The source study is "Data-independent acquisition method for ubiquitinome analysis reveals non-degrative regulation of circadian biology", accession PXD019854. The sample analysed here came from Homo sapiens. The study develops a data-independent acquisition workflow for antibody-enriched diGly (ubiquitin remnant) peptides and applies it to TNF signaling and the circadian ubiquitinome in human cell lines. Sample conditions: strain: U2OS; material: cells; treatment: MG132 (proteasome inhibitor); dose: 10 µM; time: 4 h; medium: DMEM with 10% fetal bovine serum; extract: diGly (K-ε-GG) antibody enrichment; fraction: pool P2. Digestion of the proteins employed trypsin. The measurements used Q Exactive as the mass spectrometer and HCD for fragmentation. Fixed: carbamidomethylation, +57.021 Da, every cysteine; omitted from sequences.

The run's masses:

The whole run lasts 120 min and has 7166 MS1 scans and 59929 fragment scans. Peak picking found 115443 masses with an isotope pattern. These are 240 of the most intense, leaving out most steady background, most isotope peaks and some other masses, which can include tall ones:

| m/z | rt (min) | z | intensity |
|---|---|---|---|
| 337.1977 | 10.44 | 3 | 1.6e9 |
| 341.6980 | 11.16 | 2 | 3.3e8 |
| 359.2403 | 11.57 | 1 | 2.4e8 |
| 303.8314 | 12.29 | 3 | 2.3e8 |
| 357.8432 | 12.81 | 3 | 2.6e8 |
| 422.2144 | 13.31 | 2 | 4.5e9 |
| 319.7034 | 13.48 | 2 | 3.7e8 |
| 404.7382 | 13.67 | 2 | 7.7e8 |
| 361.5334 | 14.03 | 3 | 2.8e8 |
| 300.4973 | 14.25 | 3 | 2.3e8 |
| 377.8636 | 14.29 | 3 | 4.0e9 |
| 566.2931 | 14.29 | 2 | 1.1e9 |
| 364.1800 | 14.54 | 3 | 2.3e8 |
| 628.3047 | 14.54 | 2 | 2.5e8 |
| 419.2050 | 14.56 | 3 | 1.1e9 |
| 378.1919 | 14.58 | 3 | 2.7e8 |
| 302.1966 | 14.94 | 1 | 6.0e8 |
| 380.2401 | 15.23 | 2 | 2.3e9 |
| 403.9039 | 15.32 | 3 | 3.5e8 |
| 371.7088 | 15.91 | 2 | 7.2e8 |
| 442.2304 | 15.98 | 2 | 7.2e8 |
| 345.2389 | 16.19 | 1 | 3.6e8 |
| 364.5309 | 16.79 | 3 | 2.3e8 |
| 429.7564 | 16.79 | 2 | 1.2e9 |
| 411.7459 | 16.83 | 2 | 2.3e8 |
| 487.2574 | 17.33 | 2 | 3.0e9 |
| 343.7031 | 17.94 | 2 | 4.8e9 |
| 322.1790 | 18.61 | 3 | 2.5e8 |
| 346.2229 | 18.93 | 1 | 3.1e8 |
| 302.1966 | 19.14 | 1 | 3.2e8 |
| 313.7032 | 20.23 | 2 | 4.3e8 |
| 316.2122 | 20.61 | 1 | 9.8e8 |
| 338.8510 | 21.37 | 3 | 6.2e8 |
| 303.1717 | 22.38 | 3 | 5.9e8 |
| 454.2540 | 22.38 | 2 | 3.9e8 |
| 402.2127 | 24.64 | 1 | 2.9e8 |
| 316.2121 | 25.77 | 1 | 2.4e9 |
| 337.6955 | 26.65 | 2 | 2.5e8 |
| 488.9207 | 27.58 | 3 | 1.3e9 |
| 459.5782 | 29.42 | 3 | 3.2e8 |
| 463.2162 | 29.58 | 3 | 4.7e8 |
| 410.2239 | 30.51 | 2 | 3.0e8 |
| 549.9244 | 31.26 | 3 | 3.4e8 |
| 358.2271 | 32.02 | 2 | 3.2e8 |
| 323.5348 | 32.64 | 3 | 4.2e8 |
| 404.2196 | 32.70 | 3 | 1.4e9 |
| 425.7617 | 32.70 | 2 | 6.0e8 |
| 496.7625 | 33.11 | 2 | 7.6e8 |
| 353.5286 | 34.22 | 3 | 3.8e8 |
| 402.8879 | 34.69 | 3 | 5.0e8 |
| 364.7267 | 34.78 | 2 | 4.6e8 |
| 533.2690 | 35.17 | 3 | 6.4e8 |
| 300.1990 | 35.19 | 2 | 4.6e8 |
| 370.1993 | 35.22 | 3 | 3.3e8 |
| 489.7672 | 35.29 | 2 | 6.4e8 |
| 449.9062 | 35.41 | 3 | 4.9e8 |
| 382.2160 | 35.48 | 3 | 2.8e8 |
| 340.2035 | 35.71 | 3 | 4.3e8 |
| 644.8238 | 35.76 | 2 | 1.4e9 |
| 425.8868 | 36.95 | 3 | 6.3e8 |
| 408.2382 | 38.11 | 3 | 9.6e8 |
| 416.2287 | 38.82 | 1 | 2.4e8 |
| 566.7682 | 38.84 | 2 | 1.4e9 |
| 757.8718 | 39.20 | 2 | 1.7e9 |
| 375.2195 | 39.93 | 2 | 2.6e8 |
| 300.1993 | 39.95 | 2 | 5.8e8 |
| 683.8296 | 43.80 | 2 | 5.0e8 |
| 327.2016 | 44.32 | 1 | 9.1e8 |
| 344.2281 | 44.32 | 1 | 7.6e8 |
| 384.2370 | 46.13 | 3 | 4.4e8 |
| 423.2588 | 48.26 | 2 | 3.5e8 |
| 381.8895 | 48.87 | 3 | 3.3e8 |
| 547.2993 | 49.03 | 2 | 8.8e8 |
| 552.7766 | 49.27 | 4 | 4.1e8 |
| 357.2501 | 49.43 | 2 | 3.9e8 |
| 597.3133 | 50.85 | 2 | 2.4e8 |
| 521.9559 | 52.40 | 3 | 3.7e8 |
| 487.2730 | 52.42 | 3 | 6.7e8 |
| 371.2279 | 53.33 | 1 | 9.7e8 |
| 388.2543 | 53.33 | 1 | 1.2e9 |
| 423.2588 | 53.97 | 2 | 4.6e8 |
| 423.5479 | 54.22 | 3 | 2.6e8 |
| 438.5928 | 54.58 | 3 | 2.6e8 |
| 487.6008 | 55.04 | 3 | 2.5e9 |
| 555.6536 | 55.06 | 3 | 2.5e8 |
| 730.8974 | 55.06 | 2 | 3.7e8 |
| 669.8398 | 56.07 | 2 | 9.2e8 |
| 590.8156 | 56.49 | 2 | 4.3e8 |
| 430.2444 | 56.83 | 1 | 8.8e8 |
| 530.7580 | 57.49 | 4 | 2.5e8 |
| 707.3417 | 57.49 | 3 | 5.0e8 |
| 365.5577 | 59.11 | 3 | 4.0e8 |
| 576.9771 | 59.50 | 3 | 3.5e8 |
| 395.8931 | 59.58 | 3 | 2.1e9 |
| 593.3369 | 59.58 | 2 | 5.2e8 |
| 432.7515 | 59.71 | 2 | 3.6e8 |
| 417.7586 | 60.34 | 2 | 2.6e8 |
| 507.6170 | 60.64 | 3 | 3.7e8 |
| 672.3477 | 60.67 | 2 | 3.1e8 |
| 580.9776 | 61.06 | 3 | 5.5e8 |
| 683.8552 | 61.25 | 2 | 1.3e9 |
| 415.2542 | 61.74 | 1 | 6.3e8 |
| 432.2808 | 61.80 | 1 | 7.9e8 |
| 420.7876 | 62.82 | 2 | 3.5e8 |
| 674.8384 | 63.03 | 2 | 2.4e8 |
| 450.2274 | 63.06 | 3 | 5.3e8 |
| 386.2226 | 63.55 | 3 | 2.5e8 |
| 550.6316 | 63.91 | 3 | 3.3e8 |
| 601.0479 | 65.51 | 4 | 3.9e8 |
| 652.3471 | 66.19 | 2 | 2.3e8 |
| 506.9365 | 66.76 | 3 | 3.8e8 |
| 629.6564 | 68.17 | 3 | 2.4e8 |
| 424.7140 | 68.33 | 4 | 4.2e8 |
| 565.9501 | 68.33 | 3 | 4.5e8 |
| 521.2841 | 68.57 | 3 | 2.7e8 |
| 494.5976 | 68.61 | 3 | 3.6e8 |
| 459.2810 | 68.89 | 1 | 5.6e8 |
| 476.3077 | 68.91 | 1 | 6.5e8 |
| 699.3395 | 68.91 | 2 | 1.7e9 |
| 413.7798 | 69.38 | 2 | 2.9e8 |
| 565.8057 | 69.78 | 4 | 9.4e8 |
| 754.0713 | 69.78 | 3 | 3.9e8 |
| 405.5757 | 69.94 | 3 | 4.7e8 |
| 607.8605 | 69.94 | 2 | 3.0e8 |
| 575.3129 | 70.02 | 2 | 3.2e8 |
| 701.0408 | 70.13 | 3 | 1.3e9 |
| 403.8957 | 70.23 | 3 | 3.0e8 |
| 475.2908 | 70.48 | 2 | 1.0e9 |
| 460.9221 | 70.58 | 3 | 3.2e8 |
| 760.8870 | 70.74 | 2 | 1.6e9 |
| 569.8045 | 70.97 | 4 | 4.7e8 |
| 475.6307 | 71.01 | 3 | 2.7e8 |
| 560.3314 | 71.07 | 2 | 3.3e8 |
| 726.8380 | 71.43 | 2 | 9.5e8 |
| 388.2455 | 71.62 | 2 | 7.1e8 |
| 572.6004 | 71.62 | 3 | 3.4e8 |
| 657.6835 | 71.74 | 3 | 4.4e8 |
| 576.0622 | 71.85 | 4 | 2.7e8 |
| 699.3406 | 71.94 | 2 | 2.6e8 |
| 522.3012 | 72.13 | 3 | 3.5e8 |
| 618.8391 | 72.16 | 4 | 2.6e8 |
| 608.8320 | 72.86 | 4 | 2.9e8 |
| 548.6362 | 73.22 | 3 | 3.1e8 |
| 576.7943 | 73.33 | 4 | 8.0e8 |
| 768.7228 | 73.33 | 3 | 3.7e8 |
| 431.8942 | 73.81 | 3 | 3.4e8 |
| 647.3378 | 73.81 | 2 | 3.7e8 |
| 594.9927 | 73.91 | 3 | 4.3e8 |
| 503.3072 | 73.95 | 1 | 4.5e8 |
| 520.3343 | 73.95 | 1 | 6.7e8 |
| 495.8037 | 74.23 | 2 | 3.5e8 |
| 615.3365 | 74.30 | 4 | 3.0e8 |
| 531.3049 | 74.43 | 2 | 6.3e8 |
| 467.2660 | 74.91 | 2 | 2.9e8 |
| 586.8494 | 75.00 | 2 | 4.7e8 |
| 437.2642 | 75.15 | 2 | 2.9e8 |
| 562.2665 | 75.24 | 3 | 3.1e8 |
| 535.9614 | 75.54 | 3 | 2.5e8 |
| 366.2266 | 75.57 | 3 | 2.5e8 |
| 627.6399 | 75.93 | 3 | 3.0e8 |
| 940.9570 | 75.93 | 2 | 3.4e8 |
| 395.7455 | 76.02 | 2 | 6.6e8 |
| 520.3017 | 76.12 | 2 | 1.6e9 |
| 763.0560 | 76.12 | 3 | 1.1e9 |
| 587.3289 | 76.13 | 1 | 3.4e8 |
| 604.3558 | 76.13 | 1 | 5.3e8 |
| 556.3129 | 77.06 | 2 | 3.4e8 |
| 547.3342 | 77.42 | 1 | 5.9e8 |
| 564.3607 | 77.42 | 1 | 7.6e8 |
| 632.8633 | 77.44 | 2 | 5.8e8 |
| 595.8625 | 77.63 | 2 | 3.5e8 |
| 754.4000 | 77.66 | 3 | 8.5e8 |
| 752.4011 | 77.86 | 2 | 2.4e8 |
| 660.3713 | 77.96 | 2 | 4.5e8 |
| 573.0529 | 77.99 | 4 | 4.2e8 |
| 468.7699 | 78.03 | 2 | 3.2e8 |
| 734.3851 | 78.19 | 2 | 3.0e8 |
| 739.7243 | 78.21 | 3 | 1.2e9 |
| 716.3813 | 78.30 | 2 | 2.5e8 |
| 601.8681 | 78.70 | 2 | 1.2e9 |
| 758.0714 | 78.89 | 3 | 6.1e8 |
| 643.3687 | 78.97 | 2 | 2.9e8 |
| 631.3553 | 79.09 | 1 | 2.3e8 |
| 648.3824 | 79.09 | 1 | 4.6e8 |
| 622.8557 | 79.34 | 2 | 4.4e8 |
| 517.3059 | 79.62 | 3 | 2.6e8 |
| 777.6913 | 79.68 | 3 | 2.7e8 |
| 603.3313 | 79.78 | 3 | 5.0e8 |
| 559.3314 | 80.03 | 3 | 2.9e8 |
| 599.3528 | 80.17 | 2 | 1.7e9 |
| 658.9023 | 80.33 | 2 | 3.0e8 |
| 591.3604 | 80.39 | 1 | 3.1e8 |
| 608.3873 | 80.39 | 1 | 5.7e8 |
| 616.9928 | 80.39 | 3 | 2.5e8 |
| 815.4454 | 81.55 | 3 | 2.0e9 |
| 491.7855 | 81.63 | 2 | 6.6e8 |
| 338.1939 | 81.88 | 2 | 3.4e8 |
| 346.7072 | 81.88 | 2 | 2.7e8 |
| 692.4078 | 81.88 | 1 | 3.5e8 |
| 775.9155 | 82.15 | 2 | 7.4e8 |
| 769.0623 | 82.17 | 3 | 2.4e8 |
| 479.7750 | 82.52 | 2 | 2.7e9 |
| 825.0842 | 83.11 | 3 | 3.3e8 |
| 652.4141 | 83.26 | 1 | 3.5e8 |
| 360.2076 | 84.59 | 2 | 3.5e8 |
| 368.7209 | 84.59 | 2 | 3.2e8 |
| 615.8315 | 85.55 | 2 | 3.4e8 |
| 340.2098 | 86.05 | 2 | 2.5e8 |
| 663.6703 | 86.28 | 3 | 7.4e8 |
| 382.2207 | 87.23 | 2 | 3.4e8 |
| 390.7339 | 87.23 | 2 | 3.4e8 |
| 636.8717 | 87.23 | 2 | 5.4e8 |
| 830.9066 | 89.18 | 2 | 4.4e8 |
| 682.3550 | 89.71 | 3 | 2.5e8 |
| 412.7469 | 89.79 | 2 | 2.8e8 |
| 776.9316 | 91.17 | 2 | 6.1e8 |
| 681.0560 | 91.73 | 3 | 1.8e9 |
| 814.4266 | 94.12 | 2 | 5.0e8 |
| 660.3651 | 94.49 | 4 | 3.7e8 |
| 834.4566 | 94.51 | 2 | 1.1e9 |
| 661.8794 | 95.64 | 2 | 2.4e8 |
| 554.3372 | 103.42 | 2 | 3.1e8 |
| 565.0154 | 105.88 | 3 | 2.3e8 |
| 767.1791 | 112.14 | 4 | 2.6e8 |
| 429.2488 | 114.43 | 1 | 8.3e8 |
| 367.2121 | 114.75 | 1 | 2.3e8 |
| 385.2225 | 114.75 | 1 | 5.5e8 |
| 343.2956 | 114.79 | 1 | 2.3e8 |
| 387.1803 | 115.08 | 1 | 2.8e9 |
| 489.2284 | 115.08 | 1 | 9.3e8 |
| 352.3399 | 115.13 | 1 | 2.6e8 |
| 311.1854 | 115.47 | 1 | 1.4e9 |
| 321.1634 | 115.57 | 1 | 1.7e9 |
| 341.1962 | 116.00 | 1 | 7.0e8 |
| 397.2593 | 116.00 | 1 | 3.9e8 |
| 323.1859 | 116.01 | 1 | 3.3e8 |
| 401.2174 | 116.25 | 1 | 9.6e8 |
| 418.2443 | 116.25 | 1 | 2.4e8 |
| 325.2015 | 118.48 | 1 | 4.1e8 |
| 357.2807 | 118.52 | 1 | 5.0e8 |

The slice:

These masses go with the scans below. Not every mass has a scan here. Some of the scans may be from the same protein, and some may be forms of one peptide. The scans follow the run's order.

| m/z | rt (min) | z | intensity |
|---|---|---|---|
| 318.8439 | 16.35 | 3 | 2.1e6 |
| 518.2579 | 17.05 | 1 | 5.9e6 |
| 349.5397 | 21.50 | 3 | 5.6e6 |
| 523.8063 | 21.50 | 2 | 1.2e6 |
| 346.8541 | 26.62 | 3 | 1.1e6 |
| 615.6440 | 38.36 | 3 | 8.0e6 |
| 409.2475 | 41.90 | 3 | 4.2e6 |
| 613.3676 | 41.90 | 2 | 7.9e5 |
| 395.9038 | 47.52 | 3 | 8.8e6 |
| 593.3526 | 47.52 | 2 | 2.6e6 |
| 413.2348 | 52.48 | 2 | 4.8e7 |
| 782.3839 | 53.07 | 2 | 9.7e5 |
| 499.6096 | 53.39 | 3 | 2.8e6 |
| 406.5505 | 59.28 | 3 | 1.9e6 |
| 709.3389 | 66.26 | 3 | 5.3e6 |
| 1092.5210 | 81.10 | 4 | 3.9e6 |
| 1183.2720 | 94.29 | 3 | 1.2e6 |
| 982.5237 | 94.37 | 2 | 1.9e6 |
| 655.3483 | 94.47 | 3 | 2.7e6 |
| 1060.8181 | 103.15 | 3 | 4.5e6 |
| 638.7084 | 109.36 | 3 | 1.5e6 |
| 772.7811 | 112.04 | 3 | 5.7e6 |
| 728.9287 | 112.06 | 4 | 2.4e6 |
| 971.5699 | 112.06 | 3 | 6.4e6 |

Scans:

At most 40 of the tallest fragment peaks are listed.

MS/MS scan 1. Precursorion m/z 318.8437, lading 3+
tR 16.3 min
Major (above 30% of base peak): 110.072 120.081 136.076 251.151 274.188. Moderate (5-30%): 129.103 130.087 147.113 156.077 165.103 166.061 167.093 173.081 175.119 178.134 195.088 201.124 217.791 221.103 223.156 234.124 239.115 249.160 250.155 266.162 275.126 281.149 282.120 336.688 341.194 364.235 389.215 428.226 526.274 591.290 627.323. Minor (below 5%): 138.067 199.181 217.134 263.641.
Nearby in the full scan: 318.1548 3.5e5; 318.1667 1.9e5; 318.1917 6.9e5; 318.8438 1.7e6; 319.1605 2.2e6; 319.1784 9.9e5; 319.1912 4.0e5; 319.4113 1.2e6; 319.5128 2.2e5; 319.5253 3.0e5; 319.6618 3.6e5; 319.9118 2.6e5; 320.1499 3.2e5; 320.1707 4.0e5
Leading candidate: LHLYSGHK, 99%
Assigned peaks:
m/z 110.072: H immonium
m/z 129.103: y(1)-H2O
m/z 130.087: y(1)-NH3
m/z 136.076: Y immonium
m/z 147.113: y(1)
m/z 167.093: internal GH-CO
m/z 195.088: internal GH
m/z 223.156: a(2)
m/z 251.151: b(2)
m/z 266.162: y(2)-H2O
m/z 281.149: y(7)³⁺
m/z 282.120: internal SGH
m/z 341.194: y(3)
m/z 364.235: b(3)
m/z 428.226: y(4)
m/z 591.290: y(5)

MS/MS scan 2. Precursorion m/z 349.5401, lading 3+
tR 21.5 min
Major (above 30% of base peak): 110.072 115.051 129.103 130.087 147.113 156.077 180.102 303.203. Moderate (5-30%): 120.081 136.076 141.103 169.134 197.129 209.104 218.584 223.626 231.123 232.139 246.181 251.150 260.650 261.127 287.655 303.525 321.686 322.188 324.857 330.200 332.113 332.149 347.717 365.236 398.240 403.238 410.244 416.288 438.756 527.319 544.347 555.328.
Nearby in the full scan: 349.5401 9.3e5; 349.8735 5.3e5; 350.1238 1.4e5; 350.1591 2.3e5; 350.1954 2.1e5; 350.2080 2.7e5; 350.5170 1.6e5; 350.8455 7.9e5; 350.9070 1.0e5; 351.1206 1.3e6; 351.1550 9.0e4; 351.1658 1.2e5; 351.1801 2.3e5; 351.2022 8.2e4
Leading candidate: LM[Oxidation]K[GG]QIGVK, 99%
Assigned peaks:
m/z 129.103: y(1)-H2O
m/z 130.087: y(1)-NH3
m/z 147.113: y(1)
m/z 197.129: b(2)-CH4SO
m/z 246.181: y(2)
m/z 261.127: b(2)
m/z 303.203: y(3)
m/z 398.240: internal QIGV
m/z 416.288: y(4)
m/z 527.319: y(5)-NH3
m/z 544.347: y(5)

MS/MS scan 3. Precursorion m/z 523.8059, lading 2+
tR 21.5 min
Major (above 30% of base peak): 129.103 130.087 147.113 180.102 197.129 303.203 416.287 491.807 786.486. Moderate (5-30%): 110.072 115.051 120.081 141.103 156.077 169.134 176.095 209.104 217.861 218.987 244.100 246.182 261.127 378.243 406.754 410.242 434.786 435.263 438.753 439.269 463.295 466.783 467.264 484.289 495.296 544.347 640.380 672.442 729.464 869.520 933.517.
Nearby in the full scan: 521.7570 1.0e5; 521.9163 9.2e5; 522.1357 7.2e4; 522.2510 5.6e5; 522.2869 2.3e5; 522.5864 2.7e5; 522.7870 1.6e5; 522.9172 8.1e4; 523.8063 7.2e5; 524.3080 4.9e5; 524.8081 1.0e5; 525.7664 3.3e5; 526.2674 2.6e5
Same neutral mass as scan 2, in a different charge state and at about the same time. Shared peaks include scan 2's b(2), y(1), y(2), y(3), y(4) and y(5).
Leading candidate: LM[Oxidation]K[GG]QIGVK, 99%
Assigned peaks:
m/z 129.103: y(1)-H2O
m/z 130.087: y(1)-NH3
m/z 147.113: y(1)
m/z 197.129: b(2)-CH4SO
m/z 246.182: y(2)
m/z 261.127: b(2)
m/z 303.203: y(3)
m/z 416.287: y(4)
m/z 435.263: y(7)-CH4SO²⁺
m/z 439.269: b(3)-CH4SO
m/z 467.264: y(7)²⁺
m/z 484.289: internal K[GG]QI
m/z 491.807: prec-CH4SO²⁺
m/z 544.347: y(5)
m/z 786.486: y(6)
m/z 869.520: y(7)-CH4SO
m/z 933.517: y(7)

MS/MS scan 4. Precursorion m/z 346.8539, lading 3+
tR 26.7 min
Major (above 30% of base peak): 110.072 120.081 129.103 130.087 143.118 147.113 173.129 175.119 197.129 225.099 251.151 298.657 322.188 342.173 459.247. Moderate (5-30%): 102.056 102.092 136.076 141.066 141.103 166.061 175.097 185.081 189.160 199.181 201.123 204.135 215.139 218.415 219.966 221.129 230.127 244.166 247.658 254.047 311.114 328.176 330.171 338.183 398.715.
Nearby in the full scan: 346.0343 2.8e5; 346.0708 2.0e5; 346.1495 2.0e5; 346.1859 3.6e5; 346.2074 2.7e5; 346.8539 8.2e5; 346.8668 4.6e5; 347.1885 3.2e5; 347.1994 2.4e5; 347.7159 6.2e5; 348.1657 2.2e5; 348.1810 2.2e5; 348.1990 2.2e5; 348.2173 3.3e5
Leading candidate: ELLSHHFR, 99%
Assigned peaks:
m/z 102.056: a(1)
m/z 110.072: H immonium
m/z 120.081: F immonium
m/z 173.129: internal LS-CO
m/z 175.119: y(1)
m/z 201.123: internal LS
m/z 215.139: a(2)
m/z 225.099: internal SH
m/z 230.127: y(3)²⁺
m/z 298.657: y(4)²⁺
m/z 322.188: y(2)
m/z 338.183: internal LSH
m/z 342.173: y(5)²⁺
m/z 398.715: y(6)²⁺
m/z 459.247: y(3)

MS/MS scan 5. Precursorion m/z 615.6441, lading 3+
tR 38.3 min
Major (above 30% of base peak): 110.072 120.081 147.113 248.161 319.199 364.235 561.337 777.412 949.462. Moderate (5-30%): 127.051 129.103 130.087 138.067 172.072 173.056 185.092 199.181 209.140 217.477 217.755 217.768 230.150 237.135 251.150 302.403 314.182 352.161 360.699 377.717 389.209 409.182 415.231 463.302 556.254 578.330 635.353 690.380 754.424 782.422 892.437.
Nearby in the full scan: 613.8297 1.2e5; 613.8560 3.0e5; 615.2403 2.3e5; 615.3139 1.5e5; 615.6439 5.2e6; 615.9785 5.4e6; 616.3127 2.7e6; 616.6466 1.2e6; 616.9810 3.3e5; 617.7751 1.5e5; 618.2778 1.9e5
Leading candidate: unassigned

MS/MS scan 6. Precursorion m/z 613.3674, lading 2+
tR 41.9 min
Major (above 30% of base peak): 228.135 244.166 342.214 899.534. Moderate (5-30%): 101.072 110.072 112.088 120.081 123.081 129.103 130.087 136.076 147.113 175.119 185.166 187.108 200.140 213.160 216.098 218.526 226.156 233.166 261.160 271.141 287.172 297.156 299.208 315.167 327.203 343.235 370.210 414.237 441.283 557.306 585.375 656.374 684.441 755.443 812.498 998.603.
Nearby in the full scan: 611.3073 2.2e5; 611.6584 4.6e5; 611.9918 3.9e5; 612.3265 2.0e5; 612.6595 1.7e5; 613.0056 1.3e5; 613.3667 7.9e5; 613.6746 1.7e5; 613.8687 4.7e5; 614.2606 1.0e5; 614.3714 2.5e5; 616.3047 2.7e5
Leading candidate: GGIVSQVK[GG]VPK, 99%
Assigned peaks:
m/z 101.072: Q immonium
m/z 129.103: y(1)-H2O
m/z 130.087: y(1)-NH3
m/z 147.113: y(1)
m/z 185.166: internal IV-CO
m/z 187.108: internal VS
m/z 200.140: a(3)
m/z 213.160: internal IV
m/z 216.098: internal SQ
m/z 226.156: y(2)-H2O
m/z 228.135: b(3)
m/z 244.166: y(2)
m/z 297.156: internal VSQ-H2O
m/z 299.208: a(4)
m/z 315.167: internal VSQ
m/z 327.203: b(4)
m/z 342.214: internal VK[GG]
m/z 343.235: y(3)
m/z 414.237: b(5)
m/z 441.283: internal VK[GG]V
m/z 557.306: internal SQVK[GG]
m/z 585.375: y(4)
m/z 684.441: y(5)
m/z 812.498: y(6)
m/z 899.534: y(7)
m/z 998.603: y(8)

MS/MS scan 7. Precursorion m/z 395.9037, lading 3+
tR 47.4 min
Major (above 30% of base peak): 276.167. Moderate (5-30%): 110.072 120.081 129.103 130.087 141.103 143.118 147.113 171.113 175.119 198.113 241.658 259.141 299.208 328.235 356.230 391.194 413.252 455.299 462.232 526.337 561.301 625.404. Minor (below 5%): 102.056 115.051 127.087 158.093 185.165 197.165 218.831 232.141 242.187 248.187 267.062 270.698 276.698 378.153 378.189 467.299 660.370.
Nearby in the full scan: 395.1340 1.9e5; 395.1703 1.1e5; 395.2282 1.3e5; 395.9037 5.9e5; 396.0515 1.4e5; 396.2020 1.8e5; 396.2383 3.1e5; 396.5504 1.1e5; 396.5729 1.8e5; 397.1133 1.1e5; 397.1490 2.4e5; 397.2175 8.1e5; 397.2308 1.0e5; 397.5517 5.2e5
Leading candidate: GIK[GG]LVVADTR, 99%
Assigned peaks:
m/z 143.118: a(2)
m/z 158.093: y(1)-NH3
m/z 171.113: b(2)
m/z 175.119: y(1)
m/z 259.141: y(2)-NH3
m/z 276.167: y(2)
m/z 328.235: internal IK[GG]-CO
m/z 356.230: internal IK[GG]
m/z 391.194: y(3)
m/z 413.252: b(3)
m/z 455.299: internal K[GG]LV
m/z 462.232: y(4)
m/z 526.337: b(4)
m/z 561.301: y(5)
m/z 625.404: b(5)
m/z 660.370: y(6)

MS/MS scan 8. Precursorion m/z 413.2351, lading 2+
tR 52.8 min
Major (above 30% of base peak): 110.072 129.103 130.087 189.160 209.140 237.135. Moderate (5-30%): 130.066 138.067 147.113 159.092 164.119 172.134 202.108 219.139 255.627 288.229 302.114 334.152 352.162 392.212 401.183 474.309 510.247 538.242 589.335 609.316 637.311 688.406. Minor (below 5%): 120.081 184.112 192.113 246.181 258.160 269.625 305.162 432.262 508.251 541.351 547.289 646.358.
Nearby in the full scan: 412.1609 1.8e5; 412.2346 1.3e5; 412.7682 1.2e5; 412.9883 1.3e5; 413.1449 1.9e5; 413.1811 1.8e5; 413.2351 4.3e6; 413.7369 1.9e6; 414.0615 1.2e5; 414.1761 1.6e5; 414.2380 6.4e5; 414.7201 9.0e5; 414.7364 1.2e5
Leading candidate: HVDISVR, 25%
Assigned peaks:
m/z 110.072: H immonium
m/z 209.140: a(2)
m/z 237.135: b(2)
m/z 334.152: b(3)-H2O
m/z 352.162: b(3)
m/z 474.309: y(4)
m/z 589.335: y(5)
m/z 688.406: y(6)

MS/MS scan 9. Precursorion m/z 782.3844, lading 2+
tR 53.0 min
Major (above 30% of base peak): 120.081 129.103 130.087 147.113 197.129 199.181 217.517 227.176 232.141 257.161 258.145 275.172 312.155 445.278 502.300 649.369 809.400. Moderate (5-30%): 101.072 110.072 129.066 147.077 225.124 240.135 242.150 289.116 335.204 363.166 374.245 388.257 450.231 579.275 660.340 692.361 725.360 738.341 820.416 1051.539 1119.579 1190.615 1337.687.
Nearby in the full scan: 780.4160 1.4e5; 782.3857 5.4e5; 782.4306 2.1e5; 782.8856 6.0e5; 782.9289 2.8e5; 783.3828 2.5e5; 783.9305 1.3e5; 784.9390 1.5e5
Leading candidate: [Gln->pyro-Glu]-QISSNK[GG]CFGGLQK, 99%
Assigned peaks:
m/z 101.072: Q immonium
m/z 120.081: F immonium
m/z 129.103: y(1)-H2O
m/z 130.087: y(1)-NH3
m/z 147.113: y(1)
m/z 197.129: a(2)
m/z 225.124: b(2)
m/z 242.150: internal LQ
m/z 257.161: y(2)-H2O
m/z 258.145: y(2)-NH3
m/z 275.172: y(2)
m/z 289.116: internal SSN
m/z 312.155: b(3)
m/z 388.257: y(3)
m/z 445.278: y(4)
m/z 502.300: y(5)
m/z 649.369: y(6)
m/z 738.341: b(6)-NH3
m/z 809.400: y(7)
m/z 1051.539: y(8)

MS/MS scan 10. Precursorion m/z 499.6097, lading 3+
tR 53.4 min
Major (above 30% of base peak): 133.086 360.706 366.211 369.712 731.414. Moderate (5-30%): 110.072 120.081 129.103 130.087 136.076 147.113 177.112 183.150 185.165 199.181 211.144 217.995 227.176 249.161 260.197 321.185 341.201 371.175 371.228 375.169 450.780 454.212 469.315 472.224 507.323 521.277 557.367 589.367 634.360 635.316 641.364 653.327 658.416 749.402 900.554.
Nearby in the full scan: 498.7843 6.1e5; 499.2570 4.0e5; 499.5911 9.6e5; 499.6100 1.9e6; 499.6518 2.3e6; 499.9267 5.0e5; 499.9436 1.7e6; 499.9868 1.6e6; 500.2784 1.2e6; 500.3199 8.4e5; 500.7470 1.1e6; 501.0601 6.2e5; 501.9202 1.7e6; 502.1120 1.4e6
Leading candidate: PPEK[GG]SIPICTLK, 99%
Assigned peaks:
m/z 129.103: y(1)-H2O
m/z 130.087: y(1)-NH3
m/z 147.113: y(1)
m/z 260.197: y(2)
m/z 366.211: y(6)²⁺
m/z 371.175: internal PIC
m/z 375.169: internal ICT
m/z 472.224: internal PICT
m/z 521.277: y(4)
m/z 634.360: y(5)
m/z 635.316: b(5)-H2O
m/z 653.327: b(5)
m/z 731.414: y(6)

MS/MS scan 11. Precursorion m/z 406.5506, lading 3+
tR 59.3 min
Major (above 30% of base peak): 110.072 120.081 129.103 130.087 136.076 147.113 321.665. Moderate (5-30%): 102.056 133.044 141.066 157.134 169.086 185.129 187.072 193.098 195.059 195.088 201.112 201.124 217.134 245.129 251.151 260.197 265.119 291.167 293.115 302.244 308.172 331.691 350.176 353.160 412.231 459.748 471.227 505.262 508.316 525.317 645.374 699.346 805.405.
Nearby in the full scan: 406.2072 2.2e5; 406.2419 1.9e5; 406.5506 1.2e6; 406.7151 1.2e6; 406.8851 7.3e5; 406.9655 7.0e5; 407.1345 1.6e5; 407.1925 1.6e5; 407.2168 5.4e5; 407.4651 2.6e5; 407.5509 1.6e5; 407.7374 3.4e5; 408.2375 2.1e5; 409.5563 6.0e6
Leading candidate: IADLCHTFIK, 99%
Assigned peaks:
m/z 110.072: H immonium
m/z 120.081: F immonium
m/z 129.103: y(1)-H2O
m/z 130.087: y(1)-NH3
m/z 133.044: C(cam) immonium
m/z 147.113: y(1)
m/z 157.134: a(2)
m/z 185.129: b(2)
m/z 187.072: internal AD
m/z 260.197: y(2)
m/z 459.748: y(7)²⁺
m/z 508.316: y(4)
m/z 645.374: y(5)
m/z 805.405: y(6)

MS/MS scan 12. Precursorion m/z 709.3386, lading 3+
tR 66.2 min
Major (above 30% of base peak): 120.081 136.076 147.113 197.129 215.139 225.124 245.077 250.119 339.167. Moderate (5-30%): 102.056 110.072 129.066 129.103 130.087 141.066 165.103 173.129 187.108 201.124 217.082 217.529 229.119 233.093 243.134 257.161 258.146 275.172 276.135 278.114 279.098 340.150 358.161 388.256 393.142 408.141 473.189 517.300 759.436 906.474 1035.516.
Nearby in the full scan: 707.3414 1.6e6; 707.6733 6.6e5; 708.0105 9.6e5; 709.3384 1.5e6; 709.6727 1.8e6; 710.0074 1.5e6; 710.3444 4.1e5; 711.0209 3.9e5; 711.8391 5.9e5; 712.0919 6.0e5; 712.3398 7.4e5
Leading candidate: ELNYDELDVEM[Oxidation]K[GG]ELQK, 99%
Assigned peaks:
m/z 102.056: a(1)
m/z 129.103: y(1)-H2O
m/z 130.087: y(1)-NH3
m/z 136.076: Y immonium
m/z 147.113: y(1)
m/z 201.124: internal LD-CO
m/z 215.139: a(2)
m/z 217.082: internal DE-CO
m/z 225.124: b(2)-H2O
m/z 229.119: internal LD
m/z 243.134: b(2)
m/z 245.077: internal DE
m/z 250.119: internal NY-CO
m/z 257.161: y(2)-H2O
m/z 258.146: y(2)-NH3
m/z 275.172: y(2)
m/z 278.114: internal NY
m/z 279.098: internal YD
m/z 339.167: b(3)-H2O
m/z 340.150: b(3)-NH3
m/z 358.161: internal DEL
m/z 388.256: y(3)
m/z 393.142: internal NYD
m/z 408.141: internal YDE
m/z 473.189: internal DELD
m/z 517.300: y(4)
m/z 759.436: y(5)
m/z 906.474: y(6)
m/z 1035.516: y(7)

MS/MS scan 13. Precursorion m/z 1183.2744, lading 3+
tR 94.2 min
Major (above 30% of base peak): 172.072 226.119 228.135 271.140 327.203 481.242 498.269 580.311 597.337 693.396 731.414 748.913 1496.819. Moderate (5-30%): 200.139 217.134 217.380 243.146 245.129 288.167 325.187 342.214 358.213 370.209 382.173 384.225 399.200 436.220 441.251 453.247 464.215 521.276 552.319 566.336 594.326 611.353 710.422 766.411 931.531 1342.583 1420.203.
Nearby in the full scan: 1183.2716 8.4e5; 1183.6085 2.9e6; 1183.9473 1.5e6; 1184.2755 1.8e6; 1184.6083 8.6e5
Leading candidate: GNVQVVIPFLTESYSSSQDPPEK[GG]SIPICTLK, 90%
Assigned peaks:
m/z 172.072: b(2)
m/z 200.139: internal VQ-CO
m/z 217.134: internal PF-CO
m/z 228.135: internal VQ
m/z 243.146: a(3)
m/z 245.129: internal PF
m/z 271.140: b(3)
m/z 327.203: internal VQV
m/z 358.213: internal IPF
m/z 382.173: b(4)-NH3
m/z 399.200: b(4)
m/z 481.242: b(5)-NH3
m/z 498.269: b(5)
m/z 521.276: y(4)
m/z 580.311: b(6)-NH3
m/z 597.337: b(6)
m/z 693.396: b(7)-NH3
m/z 710.422: b(7)
m/z 731.414: y(6)
m/z 748.913: y(12)²⁺
m/z 766.411: internal PPEK[GG]SI
m/z 931.531: y(8)
m/z 1496.819: y(12)

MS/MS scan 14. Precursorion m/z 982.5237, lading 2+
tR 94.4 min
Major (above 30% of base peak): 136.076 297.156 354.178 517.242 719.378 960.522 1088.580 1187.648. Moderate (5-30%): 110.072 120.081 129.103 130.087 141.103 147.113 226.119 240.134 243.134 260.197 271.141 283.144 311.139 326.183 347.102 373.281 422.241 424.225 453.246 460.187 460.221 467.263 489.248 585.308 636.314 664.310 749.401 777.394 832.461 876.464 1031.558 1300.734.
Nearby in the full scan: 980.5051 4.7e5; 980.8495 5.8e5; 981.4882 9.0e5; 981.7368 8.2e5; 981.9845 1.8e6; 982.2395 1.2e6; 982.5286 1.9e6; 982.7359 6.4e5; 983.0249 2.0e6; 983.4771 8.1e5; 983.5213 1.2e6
Leading candidate: [Gln->pyro-Glu]-QK[GG]YFLVGAGAIGCELLK, 99%
Assigned peaks:
m/z 120.081: F immonium
m/z 129.103: y(1)-H2O
m/z 130.087: y(1)-NH3
m/z 136.076: Y immonium
m/z 147.113: y(1)
m/z 243.134: internal EL
m/z 260.197: y(2)
m/z 283.144: internal YF-CO
m/z 311.139: internal YF
m/z 326.183: a(2)
m/z 347.102: internal GCE
m/z 354.178: b(2)
m/z 373.281: y(3)
m/z 424.225: internal YFL
m/z 460.187: internal IGCE
m/z 489.248: a(3)
m/z 517.242: b(3)
m/z 636.314: a(4)
m/z 664.310: b(4)
m/z 719.378: y(6)
m/z 749.401: a(5)
m/z 777.394: b(5)
m/z 832.461: y(7)
m/z 876.464: b(6)
m/z 960.522: y(9)
m/z 1031.558: y(10)
m/z 1088.580: y(11)
m/z 1187.648: y(12)
m/z 1300.734: y(13)

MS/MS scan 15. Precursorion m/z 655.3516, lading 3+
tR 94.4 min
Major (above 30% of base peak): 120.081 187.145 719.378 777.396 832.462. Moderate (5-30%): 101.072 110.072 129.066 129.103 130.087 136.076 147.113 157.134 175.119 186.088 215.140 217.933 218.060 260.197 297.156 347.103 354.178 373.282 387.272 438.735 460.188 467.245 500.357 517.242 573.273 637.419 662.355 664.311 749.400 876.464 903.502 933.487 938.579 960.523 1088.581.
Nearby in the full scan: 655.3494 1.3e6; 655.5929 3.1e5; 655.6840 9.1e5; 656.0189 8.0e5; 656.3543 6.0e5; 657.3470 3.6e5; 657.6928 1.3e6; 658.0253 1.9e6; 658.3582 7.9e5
Same neutral mass as scan 14, in a different charge state and at about the same time. The peaks in common include scan 14's b(6), y(1), y(2), y(3), y(6), y(7), y(9) and y(11).
Leading candidate: [Gln->pyro-Glu]-QK[GG]YFLVGAGAIGCELLK, 99%
Assigned peaks:
m/z 101.072: Q immonium
m/z 120.081: F immonium
m/z 129.066: internal GA
m/z 129.103: y(1)-H2O
m/z 130.087: y(1)-NH3
m/z 136.076: Y immonium
m/z 147.113: y(1)
m/z 186.088: internal GAG
m/z 187.145: y(3)²⁺
m/z 218.060: internal GC
m/z 260.197: y(2)
m/z 347.103: internal GCE
m/z 354.178: b(2)
m/z 373.282: y(3)
m/z 438.735: b(6)²⁺
m/z 460.188: internal IGCE
m/z 467.245: b(7)²⁺
m/z 517.242: b(3)
m/z 662.355: y(5)
m/z 664.311: b(4)
m/z 719.378: y(6)
m/z 749.400: a(5)
m/z 777.396: b(5)
m/z 832.462: y(7)
m/z 876.464: b(6)
m/z 903.502: y(8)
m/z 933.487: b(7)
m/z 960.523: y(9)
m/z 1088.581: y(11)

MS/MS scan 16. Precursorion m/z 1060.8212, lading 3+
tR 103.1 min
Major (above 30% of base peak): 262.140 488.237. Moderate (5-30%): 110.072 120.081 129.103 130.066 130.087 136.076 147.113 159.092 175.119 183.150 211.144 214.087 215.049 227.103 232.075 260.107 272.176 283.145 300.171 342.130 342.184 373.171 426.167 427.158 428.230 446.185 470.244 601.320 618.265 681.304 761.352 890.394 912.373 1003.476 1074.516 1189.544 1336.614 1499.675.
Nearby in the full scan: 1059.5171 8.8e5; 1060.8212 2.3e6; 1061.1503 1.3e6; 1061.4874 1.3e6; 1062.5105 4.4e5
Leading candidate: ACSGK[GG]FM[Oxidation]PIMQWLYFDALECLPEDK picked at isotope +1, 95%
Assigned peaks:
m/z 120.081: F immonium
m/z 129.103: y(1)-H2O
m/z 130.087: y(1)-NH3
m/z 136.076: Y immonium
m/z 147.113: y(1)
m/z 159.092: W immonium
m/z 183.150: internal PI-CO
m/z 211.144: internal PI
m/z 227.103: internal PE
m/z 232.075: b(2)
m/z 260.107: internal MQ
m/z 262.140: y(2)
m/z 272.176: internal WL-CO
m/z 300.171: internal WL
m/z 342.130: internal PED
m/z 342.184: internal PIM
m/z 373.171: y(3)-H2O
m/z 426.167: internal YFD
m/z 428.230: internal QWL
m/z 446.185: internal MQW
m/z 470.244: internal PIMQ
m/z 488.237: y(4)
m/z 601.320: y(5)
m/z 618.265: b(5)
m/z 761.352: y(6)
m/z 890.394: y(7)
m/z 912.373: b(7)
m/z 1003.476: y(8)
m/z 1074.516: y(9)
m/z 1189.544: y(10)
m/z 1336.614: y(11)
m/z 1499.675: y(12)

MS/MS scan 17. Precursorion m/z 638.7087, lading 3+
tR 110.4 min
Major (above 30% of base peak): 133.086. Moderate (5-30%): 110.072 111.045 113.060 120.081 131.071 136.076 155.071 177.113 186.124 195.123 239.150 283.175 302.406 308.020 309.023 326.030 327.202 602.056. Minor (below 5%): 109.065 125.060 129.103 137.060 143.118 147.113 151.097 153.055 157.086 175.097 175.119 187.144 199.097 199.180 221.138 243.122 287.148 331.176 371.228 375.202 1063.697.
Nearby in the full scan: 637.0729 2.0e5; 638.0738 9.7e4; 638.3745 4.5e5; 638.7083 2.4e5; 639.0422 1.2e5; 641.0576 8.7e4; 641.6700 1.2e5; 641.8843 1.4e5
Leading candidate: unidentified

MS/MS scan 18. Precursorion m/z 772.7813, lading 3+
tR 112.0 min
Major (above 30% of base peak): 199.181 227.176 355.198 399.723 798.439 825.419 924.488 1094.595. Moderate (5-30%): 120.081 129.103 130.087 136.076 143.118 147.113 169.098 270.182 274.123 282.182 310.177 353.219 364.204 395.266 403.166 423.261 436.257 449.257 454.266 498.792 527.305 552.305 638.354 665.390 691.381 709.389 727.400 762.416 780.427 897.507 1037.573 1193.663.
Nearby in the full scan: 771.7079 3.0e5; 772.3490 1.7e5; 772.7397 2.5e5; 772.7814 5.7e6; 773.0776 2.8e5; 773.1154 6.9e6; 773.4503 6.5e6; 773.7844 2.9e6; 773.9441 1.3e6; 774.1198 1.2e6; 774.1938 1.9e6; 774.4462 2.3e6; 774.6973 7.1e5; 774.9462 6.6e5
Leading candidate: IIPAIATTTAAVVGLVCLELYK, 99%
Assigned peaks:
m/z 129.103: y(1)-H2O
m/z 130.087: y(1)-NH3
m/z 136.076: Y immonium
m/z 147.113: y(1)
m/z 169.098: internal PA
m/z 199.181: a(2)
m/z 227.176: b(2)
m/z 270.182: internal AVV
m/z 274.123: internal CL
m/z 282.182: internal IPA
m/z 310.177: y(2)
m/z 353.219: internal PAIA
m/z 395.266: b(4)
m/z 403.166: internal CLE
m/z 423.261: y(3)
m/z 454.266: internal PAIAT
m/z 552.305: y(4)
m/z 638.354: y(11)-NH3²⁺
m/z 665.390: y(5)
m/z 709.389: y(13)-NH3²⁺
m/z 825.419: y(6)
m/z 924.488: y(7)
m/z 1037.573: y(8)
m/z 1094.595: y(9)
m/z 1193.663: y(10)

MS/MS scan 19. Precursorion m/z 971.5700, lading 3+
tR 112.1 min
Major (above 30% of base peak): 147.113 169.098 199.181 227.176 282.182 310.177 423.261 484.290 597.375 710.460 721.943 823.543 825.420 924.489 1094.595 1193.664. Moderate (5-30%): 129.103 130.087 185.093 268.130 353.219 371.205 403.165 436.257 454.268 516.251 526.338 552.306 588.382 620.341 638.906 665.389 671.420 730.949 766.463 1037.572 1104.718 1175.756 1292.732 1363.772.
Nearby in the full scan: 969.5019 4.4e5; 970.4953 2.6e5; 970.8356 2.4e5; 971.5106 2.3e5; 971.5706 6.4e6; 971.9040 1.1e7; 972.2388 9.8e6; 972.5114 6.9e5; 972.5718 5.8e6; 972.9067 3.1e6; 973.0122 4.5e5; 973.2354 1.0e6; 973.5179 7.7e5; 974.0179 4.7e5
Relative to scan 18, this peptide measures about 596.37 Da heavier. Shared peaks include scan 18's y(3), y(4), y(5), y(6), y(7), y(8), y(9) and y(10).
Leading candidate: LIAGK[GG]IIPAIATTTAAVVGLVCLELYK, 99%
Assigned peaks:
m/z 129.103: y(1)-H2O
m/z 130.087: y(1)-NH3
m/z 147.113: y(1)
m/z 169.098: internal PA
m/z 199.181: a(2)
m/z 227.176: b(2)
m/z 282.182: internal IPA
m/z 310.177: y(2)
m/z 353.219: internal PAIA
m/z 371.205: internal AGK[GG]
m/z 403.165: internal CLE
m/z 423.261: y(3)
m/z 454.268: internal PAIAT
m/z 484.290: internal IAGK[GG]
m/z 516.251: internal CLEL
m/z 526.338: internal GK[GG]II
m/z 552.306: y(4)
m/z 588.382: b(11)²⁺
m/z 597.375: b(5)
m/z 638.906: b(12)²⁺
m/z 665.389: y(5)
m/z 710.460: b(6)
m/z 730.949: b(14)-H2O²⁺
m/z 766.463: b(15)-H2O²⁺
m/z 823.543: b(7)
m/z 825.420: y(6)
m/z 924.489: y(7)
m/z 1037.572: y(8)
m/z 1094.595: y(9)
m/z 1104.718: b(10)
m/z 1175.756: b(11)
m/z 1193.664: y(10)
m/z 1292.732: y(11)
m/z 1363.772: y(12)

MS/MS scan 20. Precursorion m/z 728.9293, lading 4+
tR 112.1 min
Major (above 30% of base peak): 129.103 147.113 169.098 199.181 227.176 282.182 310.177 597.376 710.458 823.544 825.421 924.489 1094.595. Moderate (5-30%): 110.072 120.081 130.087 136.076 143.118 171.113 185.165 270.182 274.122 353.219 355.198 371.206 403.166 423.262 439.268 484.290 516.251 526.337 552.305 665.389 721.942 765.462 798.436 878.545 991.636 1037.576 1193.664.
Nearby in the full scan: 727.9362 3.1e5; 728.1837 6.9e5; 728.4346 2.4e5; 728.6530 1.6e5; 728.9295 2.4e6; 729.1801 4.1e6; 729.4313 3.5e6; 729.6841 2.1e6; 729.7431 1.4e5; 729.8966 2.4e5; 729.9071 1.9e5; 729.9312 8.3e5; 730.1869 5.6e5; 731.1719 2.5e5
The same neutral mass as scan 19, in a different charge state and at about the same time. Recurring here: scan 19's y(3), y(4), y(5), y(6), y(7), y(8), y(9) and y(10).
Leading candidate: LIAGK[GG]IIPAIATTTAAVVGLVCLELYK, 99%
Assigned peaks:
m/z 129.103: y(1)-H2O
m/z 130.087: y(1)-NH3
m/z 136.076: Y immonium
m/z 143.118: internal AV-CO
m/z 147.113: y(1)
m/z 169.098: internal PA
m/z 171.113: internal AV
m/z 199.181: a(2)
m/z 227.176: b(2)
m/z 270.182: internal AVV
m/z 274.122: internal CL
m/z 282.182: internal IPA
m/z 310.177: y(2)
m/z 353.219: internal PAIA
m/z 371.206: internal AGK[GG]
m/z 403.166: internal CLE
m/z 423.262: y(3)
m/z 484.290: internal IAGK[GG]
m/z 516.251: internal CLEL
m/z 526.337: internal GK[GG]II
m/z 552.305: y(4)
m/z 597.376: b(5)
m/z 665.389: y(5)
m/z 710.458: b(6)
m/z 823.544: b(7)
m/z 825.421: y(6)
m/z 924.489: y(7)
m/z 991.636: b(9)
m/z 1037.576: y(8)
m/z 1094.595: y(9)
m/z 1193.664: y(10)

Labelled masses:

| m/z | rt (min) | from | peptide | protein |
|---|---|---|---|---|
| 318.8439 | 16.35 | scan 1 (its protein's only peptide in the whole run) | LHLYSGHK | OTULINL (rests on one peptide) |
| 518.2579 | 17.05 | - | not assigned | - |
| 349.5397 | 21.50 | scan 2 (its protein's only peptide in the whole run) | LM[Oxidation]K[GG]QIGVK | ATAD1 (rests on one peptide) |
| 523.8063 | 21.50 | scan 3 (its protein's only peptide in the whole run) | LM[Oxidation]K[GG]QIGVK | ATAD1 (rests on one peptide) |
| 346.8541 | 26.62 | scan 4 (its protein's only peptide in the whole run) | ELLSHHFR | NCOA3 (rests on one peptide) |
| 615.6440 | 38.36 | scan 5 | not assigned | - |
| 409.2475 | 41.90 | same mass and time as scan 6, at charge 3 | GGIVSQVK[GG]VPK | UBA1 |
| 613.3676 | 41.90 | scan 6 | GGIVSQVK[GG]VPK | UBA1 |
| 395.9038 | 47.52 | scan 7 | GIK[GG]LVVADTR | UBA1 |
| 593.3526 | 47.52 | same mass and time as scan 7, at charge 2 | GIK[GG]LVVADTR | UBA1 |
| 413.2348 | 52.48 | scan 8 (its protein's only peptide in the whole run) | HVDISVR (only a guess) | STK31, if the peptide is right (rests on one peptide) |
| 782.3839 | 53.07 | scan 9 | [Gln->pyro-Glu]-QISSNK[GG]CFGGLQK | ESD |
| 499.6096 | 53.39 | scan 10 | PPEK[GG]SIPICTLK | UBA1 |
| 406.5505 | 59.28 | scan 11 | IADLCHTFIK | EIF2B1 |
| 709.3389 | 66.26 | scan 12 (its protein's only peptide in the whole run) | ELNYDELDVEM[Oxidation]K[GG]ELQK | BBS9 (rests on one peptide) |
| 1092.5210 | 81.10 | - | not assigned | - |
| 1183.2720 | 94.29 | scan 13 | GNVQVVIPFLTESYSSSQDPPEK[GG]SIPICTLK | UBA1 |
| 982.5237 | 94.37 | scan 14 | [Gln->pyro-Glu]-QK[GG]YFLVGAGAIGCELLK | UBA1 |
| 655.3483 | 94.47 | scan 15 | [Gln->pyro-Glu]-QK[GG]YFLVGAGAIGCELLK | UBA1 |
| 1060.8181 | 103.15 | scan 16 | ACSGK[GG]FM[Oxidation]PIMQWLYFDALECLPEDK picked at isotope +1 | UBA1 |
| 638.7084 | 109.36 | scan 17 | not assigned | - |
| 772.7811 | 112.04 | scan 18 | IIPAIATTTAAVVGLVCLELYK | UBA1 |
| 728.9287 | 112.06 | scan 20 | LIAGK[GG]IIPAIATTTAAVVGLVCLELYK | UBA1 |
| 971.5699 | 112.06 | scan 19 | LIAGK[GG]IIPAIATTTAAVVGLVCLELYK | UBA1 |

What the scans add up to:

- Scans 6, 7, 10, 13, 14, 15, 16, 18, 19 and 20: 8 peptides of Ubiquitin-like modifier-activating enzyme 1 (UBA1, P22314). These scans cover residues 183-192, 289-299, 412-436, 469-485, 605-635 and 885-911 of its 1058 residues.